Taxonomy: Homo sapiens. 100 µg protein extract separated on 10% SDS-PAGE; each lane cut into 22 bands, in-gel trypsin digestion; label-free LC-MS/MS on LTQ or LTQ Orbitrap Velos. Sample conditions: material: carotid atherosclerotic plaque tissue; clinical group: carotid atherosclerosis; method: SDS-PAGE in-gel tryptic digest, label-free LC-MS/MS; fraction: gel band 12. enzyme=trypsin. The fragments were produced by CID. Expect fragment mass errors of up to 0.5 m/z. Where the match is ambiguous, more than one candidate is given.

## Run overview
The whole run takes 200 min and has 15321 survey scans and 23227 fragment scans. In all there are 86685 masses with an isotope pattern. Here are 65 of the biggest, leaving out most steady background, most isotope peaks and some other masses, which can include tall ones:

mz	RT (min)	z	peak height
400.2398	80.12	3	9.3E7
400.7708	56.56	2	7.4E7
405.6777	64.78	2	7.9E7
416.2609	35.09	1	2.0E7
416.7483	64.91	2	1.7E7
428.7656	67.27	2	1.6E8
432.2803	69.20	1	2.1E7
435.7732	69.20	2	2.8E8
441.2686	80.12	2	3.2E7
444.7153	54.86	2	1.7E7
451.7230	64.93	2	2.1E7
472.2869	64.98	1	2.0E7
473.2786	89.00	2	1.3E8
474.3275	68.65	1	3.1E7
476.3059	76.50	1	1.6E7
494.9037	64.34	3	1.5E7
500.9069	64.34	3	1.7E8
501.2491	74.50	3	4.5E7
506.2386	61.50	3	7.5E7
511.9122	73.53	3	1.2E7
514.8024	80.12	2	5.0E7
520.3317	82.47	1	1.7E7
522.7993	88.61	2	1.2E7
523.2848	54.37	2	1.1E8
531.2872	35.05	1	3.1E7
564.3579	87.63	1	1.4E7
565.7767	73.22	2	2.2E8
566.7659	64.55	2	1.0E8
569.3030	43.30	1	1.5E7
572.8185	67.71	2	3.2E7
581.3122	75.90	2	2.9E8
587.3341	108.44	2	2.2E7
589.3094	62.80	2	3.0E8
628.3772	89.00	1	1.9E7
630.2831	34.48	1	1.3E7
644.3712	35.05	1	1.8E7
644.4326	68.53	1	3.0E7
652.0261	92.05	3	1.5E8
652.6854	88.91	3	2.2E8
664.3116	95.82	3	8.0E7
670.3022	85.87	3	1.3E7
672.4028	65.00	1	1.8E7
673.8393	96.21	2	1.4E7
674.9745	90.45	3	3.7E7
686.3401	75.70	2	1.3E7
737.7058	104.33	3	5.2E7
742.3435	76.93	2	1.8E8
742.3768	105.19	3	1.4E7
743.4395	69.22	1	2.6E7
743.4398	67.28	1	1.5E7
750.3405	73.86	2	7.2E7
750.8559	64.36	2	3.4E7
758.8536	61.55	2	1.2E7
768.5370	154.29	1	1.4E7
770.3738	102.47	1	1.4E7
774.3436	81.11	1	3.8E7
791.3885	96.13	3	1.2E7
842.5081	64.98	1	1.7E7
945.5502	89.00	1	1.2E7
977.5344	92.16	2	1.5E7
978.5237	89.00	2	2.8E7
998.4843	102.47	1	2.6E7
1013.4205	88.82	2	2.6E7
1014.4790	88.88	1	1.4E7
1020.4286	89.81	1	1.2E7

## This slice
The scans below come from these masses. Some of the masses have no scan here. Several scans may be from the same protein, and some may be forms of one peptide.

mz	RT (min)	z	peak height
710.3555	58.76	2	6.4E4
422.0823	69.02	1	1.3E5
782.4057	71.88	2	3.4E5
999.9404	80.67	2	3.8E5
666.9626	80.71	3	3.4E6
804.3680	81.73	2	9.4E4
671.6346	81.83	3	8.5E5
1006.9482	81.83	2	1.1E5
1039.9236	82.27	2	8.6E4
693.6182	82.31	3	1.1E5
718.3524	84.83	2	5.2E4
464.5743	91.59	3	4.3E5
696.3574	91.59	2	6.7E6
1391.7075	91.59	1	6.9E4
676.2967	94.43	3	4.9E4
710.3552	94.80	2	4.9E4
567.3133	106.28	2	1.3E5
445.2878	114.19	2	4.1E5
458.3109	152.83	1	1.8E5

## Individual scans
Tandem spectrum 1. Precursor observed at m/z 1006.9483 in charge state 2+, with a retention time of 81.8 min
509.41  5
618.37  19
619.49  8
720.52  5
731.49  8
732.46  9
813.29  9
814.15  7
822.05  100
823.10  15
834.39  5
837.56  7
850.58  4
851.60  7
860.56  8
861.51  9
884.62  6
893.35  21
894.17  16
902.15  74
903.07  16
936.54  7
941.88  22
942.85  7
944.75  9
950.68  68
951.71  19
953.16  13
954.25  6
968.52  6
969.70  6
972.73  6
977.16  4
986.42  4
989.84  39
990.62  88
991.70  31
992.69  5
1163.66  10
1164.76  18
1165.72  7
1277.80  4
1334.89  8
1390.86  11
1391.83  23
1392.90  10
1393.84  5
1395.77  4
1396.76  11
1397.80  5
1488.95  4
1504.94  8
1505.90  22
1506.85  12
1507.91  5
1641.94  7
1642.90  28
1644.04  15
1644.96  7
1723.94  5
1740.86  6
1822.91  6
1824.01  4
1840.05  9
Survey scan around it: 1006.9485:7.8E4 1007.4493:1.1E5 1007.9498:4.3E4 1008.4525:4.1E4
Proposed peptide: NPC(cam)HNGGLC(pam)EEISQEVR [moderate, 75%]
Peak annotations: b4 509.41 | y5 618.37 | y5 13C 619.49 | b7-NH3 720.52 | y6 731.49 | b8 850.58 | y7 860.56 | y8-NH3 972.73 | y8 989.84 | y9 1163.66 | y12 1390.86 | b12 1395.77 | y13 1504.94 | y14 1641.94

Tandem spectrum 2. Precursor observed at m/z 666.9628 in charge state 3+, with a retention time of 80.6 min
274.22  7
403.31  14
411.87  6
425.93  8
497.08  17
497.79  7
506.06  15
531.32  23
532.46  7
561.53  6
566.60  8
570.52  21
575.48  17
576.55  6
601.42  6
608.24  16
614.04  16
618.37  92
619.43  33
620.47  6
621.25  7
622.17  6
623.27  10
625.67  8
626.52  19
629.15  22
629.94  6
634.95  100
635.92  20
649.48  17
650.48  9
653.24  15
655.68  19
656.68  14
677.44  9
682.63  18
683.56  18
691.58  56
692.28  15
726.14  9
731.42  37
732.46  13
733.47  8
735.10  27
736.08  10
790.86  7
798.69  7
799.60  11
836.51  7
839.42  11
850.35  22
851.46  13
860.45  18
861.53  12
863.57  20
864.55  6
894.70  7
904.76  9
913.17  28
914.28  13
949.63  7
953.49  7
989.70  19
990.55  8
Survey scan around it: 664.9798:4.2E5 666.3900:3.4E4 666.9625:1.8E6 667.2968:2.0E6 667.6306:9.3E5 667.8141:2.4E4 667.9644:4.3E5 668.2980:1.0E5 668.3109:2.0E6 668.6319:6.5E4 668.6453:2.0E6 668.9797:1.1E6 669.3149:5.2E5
Proposed peptide: NPC(cam)HNGGLC(cam)EEISQEVR [very strong, 99%]
Peak annotations: y2 274.22 | y3 403.31 | b8 2+ 425.93 | b9 2+ 506.06 | y4 531.32 | y4 13C 532.46 | b10 2+ 570.52 | y9 2+ 575.48 | y5 618.37 | y5 13C 619.43 | b5 623.27 | b11 2+ 634.95 | b12 2+ 691.58 | y6 731.42 | y6 13C 732.46 | b13 2+ 735.10 | b8 850.35 | b8 13C 851.46 | y7 860.45 | y7 13C 861.53 | b15 2+ 863.57 | y15 2+ 894.70 | b16 2+ 913.17

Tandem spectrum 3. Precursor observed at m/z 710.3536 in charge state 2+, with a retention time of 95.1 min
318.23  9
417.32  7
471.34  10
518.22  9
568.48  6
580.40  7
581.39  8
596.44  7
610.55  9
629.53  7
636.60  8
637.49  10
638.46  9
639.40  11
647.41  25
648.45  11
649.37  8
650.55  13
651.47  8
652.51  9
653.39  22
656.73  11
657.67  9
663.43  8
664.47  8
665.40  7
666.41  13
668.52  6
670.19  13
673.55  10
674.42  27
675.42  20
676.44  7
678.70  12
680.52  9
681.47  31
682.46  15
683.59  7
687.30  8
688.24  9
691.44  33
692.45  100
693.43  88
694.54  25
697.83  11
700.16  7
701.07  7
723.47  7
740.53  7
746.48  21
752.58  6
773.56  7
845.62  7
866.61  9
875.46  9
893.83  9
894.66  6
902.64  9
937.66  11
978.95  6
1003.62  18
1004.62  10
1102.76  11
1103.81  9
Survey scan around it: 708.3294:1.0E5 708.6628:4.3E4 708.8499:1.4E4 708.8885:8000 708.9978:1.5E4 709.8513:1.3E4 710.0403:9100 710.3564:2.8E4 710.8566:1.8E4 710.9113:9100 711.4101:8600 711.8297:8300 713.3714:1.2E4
Proposed peptide: MWVTGVVT(fo)QGASR [weak, 50%]; else MWVTGVVTQGAS(fo)R [weak, 40%]
Peak annotations for the leading candidate: b2 318.23 | b3 417.32 | y5 or b4 518.22 | y6-H2O 629.53 | y6 647.41 | y6 13C 648.45 | b6 674.42 | y7 746.48 | b7 773.56 | y8 845.62 | y9 902.64 | y10 1003.62 | y10 13C 1004.62 | y11 1102.76 | y11 13C 1103.81

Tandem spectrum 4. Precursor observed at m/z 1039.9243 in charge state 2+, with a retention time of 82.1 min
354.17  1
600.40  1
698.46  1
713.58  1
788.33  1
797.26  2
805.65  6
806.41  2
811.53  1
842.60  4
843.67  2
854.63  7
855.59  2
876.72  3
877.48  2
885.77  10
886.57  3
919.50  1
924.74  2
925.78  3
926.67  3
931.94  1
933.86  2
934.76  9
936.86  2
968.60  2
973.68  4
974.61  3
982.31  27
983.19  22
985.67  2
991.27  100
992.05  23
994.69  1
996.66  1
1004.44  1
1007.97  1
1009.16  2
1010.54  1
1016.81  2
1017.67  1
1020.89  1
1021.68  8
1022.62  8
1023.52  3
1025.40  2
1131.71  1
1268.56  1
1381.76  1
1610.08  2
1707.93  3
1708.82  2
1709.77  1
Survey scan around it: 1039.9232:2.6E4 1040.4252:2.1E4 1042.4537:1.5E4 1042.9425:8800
Proposed peptide: NPC(cam)HNGGLC(cam)EEIS(ph)QEVR [strong, 90%]
Peak annotations: y5-H3PO4 600.40 | y14-H3PO4 2+ 805.65 | y7-H3PO4 842.60 | y7-H3PO4 13C 843.67 | y15-H3PO4 2+ 885.77 | y16-H3PO4 2+ 933.86 | y15 2+ 934.76 | a9 982.31 | prec-H3PO4 2+ 991.27

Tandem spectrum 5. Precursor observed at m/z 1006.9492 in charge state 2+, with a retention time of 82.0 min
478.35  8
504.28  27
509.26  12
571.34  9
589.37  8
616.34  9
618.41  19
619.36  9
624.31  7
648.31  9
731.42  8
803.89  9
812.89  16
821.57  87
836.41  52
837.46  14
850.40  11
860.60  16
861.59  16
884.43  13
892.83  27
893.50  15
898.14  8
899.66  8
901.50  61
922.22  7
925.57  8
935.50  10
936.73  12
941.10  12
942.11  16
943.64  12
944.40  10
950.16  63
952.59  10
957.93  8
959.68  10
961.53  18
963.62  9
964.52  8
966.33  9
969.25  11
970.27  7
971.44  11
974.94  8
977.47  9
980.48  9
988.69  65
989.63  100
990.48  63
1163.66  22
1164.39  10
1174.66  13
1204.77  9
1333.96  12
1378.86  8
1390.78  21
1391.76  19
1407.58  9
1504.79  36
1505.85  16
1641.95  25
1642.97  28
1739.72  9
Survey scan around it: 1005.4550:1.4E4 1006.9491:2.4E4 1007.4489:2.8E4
Relative to scan 2, the neutral mass is about 14.02 Da heavier. The peaks in common include that scan's b8, y5, y6 and y7. Moved by the same mass, divided by the ion's charge: scan 2's y15 2+ to 901.50.
Proposed peptide: NPC(cam)HNGGLC(pam)EEISQEVR [strong, 90%]
Peak annotations: b4 509.26 | y5 618.41 | y5 13C 619.36 | y6 731.42 | y14 2+ 821.57 | b8 850.40 | y7 860.60 | y15 2+ 901.50 | y16 2+ 950.16 | y8 989.63 | y8 13C 990.48 | y9 1163.66 | b12-NH3 1378.86 | y12 1390.78 | y12 13C 1391.76 | y13 1504.79 | y13 13C 1505.85 | y14 1641.95 | y14 13C 1642.97 | b15 1739.72

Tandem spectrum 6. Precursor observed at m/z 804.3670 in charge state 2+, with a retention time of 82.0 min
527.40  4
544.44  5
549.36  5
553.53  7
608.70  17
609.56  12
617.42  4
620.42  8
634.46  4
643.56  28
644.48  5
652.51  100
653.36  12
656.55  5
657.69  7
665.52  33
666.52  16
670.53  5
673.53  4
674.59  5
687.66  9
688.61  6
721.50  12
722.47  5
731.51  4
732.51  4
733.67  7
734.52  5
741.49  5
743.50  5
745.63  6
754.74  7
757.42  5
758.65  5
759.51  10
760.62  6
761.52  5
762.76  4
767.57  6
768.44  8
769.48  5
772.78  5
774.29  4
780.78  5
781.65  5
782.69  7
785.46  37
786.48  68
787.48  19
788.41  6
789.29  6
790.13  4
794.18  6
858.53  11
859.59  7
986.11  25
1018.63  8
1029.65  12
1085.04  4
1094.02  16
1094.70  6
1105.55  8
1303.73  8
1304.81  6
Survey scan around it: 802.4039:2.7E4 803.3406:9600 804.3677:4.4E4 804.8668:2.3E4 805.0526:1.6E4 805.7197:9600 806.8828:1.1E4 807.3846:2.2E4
Proposed peptide: (fo)-LYPTSC(cam)HTAC(cam)TLR [moderate, 80%]
Peak annotations: y4 549.36 | y5 620.42 | y11-H2O 2+ 643.56 | y11 2+ 652.51 | y6 721.50 | b6-H2O 732.51 | y7 858.53 | y7 13C 859.59 | y8 1018.63 | y9 1105.55 | y11 1303.73 | y11 13C 1304.81

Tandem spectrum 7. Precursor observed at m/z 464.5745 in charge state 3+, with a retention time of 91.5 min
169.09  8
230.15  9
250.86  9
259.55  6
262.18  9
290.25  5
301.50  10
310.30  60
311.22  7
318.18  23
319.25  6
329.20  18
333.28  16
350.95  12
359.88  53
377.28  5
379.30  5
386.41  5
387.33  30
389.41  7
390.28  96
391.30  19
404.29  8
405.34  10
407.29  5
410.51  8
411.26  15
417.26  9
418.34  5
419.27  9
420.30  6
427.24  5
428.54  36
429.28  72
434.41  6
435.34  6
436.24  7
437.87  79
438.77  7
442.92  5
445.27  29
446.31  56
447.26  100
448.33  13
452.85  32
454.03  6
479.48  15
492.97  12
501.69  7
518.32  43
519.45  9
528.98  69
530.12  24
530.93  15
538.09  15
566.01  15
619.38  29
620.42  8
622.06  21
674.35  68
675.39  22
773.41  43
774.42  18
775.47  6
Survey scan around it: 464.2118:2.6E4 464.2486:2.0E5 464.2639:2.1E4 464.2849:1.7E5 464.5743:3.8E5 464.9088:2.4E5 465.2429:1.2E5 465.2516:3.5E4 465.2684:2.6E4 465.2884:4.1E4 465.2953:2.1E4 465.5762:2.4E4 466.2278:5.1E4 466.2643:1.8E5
Proposed peptide: MWVTGVVTQGASR [very strong, 99%]
Peak annotations: y2 262.18 | a2 290.25 | y6 2+ 310.30 | b2 318.18 | y3 333.28 | y7 2+ 359.88 | b7 2+ 387.33 | y4 390.28 | y4 13C 391.30 | b3 417.26 | y9 2+ or b8 2+ 437.87 | y10-H2O 2+ 479.48 | b9-H2O 2+ 492.97 | y5 or b4 518.32 | y11 2+ 538.09 | b11 2+ 566.01 | y6 619.38 | y6 13C 620.42 | y12-H2O 2+ 622.06 | b6 674.35 | b6 13C 675.39 | b7 773.41 | b7 13C 774.42

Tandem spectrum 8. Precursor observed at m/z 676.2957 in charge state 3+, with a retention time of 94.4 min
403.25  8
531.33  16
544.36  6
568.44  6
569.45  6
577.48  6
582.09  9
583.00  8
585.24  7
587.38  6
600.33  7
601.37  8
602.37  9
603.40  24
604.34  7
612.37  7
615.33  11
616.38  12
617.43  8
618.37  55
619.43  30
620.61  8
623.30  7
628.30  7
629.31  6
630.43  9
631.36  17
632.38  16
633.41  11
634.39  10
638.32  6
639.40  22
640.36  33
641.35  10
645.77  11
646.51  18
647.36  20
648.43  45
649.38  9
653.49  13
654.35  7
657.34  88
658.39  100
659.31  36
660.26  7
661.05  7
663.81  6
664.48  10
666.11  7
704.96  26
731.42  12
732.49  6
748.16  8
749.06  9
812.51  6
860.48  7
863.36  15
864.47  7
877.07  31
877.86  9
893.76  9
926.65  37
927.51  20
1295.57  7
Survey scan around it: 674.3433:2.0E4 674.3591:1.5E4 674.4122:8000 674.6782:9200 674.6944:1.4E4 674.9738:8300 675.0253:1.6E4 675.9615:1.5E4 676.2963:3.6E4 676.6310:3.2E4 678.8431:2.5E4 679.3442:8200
Compared with scan 2, this peptide measures about 28.00 Da heavier. Recurring here: scan 2's y3, y4, y5, y6 and y7. Moved by the same mass, divided by the ion's charge: scan 2's b13 2+ to 749.06.
Proposed peptide: (fo)-NPC(cam)HNGGLC(cam)EEISQEVR [moderate, 70%]
Peak annotations: y3 403.25 | y4 531.33 | y5-H2O 600.33 | y5-NH3 601.37 | y5 618.37 | y5 13C 619.43 | b11 2+ 648.43 | y6 731.42 | y6 13C 732.49 | b13 2+ 749.06 | y7 860.48 | b15 2+ 877.07 | b16 2+ 926.65

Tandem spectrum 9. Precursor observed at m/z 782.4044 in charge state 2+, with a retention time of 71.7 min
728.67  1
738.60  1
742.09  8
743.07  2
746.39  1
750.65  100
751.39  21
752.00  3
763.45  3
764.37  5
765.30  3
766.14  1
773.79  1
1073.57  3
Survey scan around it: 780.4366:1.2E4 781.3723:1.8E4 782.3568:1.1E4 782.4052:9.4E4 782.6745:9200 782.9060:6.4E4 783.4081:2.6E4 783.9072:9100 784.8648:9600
Proposed peptide: RM(ox)WVTGVVTQGASR [weak, 60%]
Peak annotations: no ion series assigned

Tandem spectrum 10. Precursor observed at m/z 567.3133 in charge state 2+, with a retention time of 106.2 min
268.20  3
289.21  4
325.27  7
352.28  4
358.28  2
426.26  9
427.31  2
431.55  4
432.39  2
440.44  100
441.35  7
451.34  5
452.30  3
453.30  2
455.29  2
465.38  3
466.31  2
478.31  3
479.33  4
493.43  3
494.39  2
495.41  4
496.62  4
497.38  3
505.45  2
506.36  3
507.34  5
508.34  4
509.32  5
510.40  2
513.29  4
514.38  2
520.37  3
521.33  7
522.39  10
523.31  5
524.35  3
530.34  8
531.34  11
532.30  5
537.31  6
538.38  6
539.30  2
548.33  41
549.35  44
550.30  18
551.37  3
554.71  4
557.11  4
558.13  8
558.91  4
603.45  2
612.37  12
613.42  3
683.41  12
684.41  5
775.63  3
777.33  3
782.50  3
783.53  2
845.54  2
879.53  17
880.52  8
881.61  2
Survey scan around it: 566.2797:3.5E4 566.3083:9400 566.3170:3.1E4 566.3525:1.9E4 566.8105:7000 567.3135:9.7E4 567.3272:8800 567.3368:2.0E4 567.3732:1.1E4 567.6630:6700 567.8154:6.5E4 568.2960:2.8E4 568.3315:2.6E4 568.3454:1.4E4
Proposed peptide: (fo)-ILPVAWHNR [strong, 85%]
Peak annotations: y2 289.21 | b3 352.28 | y3 426.26 | y3 13C 427.31 | y7 2+ 440.44 | b4 451.34 | b5 522.39 | prec-H2O 2+ 558.13 | y4 612.37 | y4 13C 613.42 | y5 683.41 | y5 13C 684.41 | y6 782.50 | y6 13C 783.53 | b7 845.54 | y7 879.53 | y7 13C 880.52

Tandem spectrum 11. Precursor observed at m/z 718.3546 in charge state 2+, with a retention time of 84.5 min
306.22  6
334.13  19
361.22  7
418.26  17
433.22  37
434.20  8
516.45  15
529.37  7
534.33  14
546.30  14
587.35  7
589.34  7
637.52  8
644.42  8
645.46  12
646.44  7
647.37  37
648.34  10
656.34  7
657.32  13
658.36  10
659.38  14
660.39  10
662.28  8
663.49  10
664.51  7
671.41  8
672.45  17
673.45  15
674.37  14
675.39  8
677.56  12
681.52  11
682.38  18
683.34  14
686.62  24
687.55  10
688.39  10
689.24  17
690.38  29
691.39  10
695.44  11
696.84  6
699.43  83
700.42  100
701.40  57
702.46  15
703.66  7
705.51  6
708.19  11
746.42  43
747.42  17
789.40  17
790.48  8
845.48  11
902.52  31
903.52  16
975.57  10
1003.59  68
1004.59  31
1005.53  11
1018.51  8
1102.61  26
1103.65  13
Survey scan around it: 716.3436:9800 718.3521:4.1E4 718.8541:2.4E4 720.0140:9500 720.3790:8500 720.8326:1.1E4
Proposed peptide: M(ox)WVTGVVTQGAS(fo)R [strong, 85%]
Peak annotations: a2 306.22 | b2 334.13 | y3 361.22 | y4 418.26 | b3 433.22 | b3 13C 434.20 | y5-NH3 529.37 | b4 534.33 | y5 546.30 | y6 647.37 | y6 13C 648.34 | a6 662.28 | b6-H2O 672.45 | b6 690.38 | b6 13C 691.39 | y7 746.42 | y7 13C 747.42 | b7 789.40 | b7 13C 790.48 | y8 845.48 | y9 902.52 | y9 13C 903.52 | y10 1003.59 | y10 13C 1004.59 | b9 1018.51 | y11 1102.61 | y11 13C 1103.65

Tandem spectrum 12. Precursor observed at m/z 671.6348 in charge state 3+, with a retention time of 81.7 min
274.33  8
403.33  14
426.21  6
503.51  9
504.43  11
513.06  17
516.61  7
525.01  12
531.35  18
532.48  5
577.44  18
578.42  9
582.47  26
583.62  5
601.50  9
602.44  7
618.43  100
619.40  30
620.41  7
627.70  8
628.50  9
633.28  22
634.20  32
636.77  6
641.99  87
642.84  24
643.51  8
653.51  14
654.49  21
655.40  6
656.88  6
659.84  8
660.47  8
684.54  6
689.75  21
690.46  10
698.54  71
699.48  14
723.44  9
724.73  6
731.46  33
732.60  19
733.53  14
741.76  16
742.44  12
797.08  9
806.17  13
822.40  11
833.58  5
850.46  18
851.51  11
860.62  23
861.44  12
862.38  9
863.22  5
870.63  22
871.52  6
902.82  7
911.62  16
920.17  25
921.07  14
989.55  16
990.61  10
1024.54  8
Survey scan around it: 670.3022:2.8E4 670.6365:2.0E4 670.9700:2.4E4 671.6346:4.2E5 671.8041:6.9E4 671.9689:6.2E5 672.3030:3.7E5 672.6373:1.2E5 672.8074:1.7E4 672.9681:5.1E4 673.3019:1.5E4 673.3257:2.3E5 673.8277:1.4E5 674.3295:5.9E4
The same neutral mass as scan 5, at another charge and at about the same time. The peaks in common include scan 5's b8, y5, y6, y7 and y8.
Proposed peptide: NPC(cam)HNGGLC(pam)EEISQEVR [moderate, 75%]
Peak annotations: y2 274.33 | y3 403.33 | b9 2+ 513.06 | y4 531.35 | y4 13C 532.48 | b10 2+ 577.44 | y9 2+ 582.47 | y5 618.43 | y5 13C 619.40 | b11 2+ 641.99 | b12 2+ 698.54 | y6 731.46 | y6 13C 732.60 | b14-H2O 2+ 797.08 | b14 2+ 806.17 | b8 850.46 | b8 13C 851.51 | y7 860.62 | y7 13C 861.44 | b15 2+ 870.63 | b16 2+ 920.17 | y8 989.55 | y8 13C 990.61 | b9 1024.54

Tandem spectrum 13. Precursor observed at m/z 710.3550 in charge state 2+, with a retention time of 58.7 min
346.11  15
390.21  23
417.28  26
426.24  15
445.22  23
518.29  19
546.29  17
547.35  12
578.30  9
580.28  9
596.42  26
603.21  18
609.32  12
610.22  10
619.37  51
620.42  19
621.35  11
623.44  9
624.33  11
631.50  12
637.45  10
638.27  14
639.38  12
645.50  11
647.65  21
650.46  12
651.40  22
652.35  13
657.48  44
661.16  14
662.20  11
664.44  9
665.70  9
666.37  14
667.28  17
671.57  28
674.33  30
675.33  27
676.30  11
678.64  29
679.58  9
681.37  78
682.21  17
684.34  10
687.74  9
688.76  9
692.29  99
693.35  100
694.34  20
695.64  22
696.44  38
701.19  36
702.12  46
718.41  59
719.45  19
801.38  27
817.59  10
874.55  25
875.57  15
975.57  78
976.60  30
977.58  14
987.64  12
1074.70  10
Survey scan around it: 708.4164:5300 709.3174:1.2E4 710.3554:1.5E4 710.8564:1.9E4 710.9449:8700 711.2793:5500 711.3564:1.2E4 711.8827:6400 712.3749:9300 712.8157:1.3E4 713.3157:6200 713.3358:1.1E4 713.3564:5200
Compared with scan 7, this peptide measures about 27.99 Da heavier. Recurring here: that scan's y4 and y6. Shifted by that mass: that scan's b2 to 346.11, b3 to 445.22, b7 to 801.38.
Proposed peptide: (fo)-MWVTGVVTQGASR [moderate, 80%]
Peak annotations: b2 346.11 | y4 390.21 | a3 417.28 | b3 445.22 | y5 518.29 | b4 546.29 | b5 603.21 | y6 619.37 | y6 13C 620.42 | b6-H2O 684.34 | prec-H2O 2+ 701.19 | y7 718.41 | y7 13C 719.45 | b7 801.38 | y8 817.59 | y9 874.55 | y9 13C 875.57 | y10 975.57 | y10 13C 976.60 | y11 1074.70

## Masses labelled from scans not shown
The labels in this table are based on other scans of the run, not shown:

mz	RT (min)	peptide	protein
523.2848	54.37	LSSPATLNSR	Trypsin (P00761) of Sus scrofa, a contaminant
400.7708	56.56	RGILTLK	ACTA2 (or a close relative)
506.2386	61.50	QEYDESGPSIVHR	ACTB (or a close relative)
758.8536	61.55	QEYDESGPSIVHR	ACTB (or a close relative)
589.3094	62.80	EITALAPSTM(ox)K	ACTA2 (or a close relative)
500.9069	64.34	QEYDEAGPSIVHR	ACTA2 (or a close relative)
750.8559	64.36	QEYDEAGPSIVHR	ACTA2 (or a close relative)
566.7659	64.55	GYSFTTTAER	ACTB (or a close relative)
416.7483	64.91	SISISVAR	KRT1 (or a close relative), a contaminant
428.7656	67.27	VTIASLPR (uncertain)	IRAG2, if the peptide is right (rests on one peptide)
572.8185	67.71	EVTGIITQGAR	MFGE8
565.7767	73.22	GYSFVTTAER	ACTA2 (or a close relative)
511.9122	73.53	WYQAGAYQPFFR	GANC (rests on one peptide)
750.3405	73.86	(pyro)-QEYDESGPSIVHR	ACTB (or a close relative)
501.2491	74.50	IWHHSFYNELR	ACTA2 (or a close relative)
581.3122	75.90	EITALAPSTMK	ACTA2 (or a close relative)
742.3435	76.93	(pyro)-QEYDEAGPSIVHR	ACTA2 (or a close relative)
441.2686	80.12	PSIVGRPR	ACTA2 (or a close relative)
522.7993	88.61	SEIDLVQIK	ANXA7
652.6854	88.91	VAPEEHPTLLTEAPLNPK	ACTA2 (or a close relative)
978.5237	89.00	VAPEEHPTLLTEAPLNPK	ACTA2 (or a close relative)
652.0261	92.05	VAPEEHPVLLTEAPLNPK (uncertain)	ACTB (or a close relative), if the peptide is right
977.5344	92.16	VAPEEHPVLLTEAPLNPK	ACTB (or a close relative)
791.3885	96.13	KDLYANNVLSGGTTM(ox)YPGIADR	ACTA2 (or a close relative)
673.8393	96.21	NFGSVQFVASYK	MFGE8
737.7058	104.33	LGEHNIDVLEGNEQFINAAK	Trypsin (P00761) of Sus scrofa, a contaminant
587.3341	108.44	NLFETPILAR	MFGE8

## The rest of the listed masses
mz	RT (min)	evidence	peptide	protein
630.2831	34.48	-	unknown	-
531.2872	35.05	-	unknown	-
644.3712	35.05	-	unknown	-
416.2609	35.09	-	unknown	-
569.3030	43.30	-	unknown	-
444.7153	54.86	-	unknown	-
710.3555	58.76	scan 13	(fo)-MWVTGVVTQGASR (uncertain)	MFGE8, if the peptide is right
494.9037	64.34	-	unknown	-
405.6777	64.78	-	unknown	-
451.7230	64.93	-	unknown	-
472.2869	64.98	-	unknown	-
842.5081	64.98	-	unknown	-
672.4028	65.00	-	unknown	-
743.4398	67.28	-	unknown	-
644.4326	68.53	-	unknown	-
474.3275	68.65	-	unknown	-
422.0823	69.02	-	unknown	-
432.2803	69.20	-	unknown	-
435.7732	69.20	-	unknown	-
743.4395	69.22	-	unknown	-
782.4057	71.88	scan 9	RM(ox)WVTGVVTQGASR (uncertain)	MFGE8, if the peptide is right
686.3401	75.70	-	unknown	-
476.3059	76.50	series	probably an ethoxylated polymer, in a series 44.026 Da apart in neutral mass	-
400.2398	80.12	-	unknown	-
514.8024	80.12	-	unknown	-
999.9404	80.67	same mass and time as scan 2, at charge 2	NPC(cam)HNGGLC(cam)EEISQEVR	MFGE8
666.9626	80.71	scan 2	NPC(cam)HNGGLC(cam)EEISQEVR	MFGE8
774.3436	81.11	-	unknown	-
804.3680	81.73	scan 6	(fo)-LYPTSC(cam)HTAC(cam)TLR (uncertain)	MFGE8, if the peptide is right
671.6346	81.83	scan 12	NPC(cam)HNGGLC(pam)EEISQEVR (uncertain)	MFGE8, if the peptide is right
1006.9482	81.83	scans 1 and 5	NPC(cam)HNGGLC(pam)EEISQEVR	MFGE8
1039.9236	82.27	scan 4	NPC(cam)HNGGLC(cam)EEIS(ph)QEVR	MFGE8
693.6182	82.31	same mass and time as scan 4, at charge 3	NPC(cam)HNGGLC(cam)EEIS(ph)QEVR	MFGE8
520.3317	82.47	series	probably an ethoxylated polymer, in a series 44.026 Da apart in neutral mass	-
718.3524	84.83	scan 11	M(ox)WVTGVVTQGAS(fo)R	MFGE8
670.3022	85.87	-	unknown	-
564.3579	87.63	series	probably an ethoxylated polymer, in a series 44.026 Da apart in neutral mass	-
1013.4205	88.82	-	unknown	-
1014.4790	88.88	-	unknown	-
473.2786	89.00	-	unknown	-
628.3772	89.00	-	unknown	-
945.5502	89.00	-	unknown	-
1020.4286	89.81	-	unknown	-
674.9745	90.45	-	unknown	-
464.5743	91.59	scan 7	MWVTGVVTQGASR	MFGE8
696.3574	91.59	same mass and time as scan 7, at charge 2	MWVTGVVTQGASR	MFGE8
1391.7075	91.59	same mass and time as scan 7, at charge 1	MWVTGVVTQGASR	MFGE8
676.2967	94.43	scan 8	(fo)-NPC(cam)HNGGLC(cam)EEISQEVR (uncertain)	MFGE8, if the peptide is right
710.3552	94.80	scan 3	MWVTGVVT(fo)QGASR (site uncertain)	MFGE8
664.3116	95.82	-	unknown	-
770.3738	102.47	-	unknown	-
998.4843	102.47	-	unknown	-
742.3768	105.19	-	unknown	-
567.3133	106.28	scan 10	(fo)-ILPVAWHNR	MFGE8
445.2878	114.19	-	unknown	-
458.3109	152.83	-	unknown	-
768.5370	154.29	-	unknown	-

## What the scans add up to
- Scans 2, 3, 4, 5, 7, 10 and 11: 3 peptides of Lactadherin (MFGE8, Q08431). These scans cover residues 30-46, 136-148 and 369-377 of its 387 residues. Scans 1, 6, 8, 9, 12 and 13 may belong here too.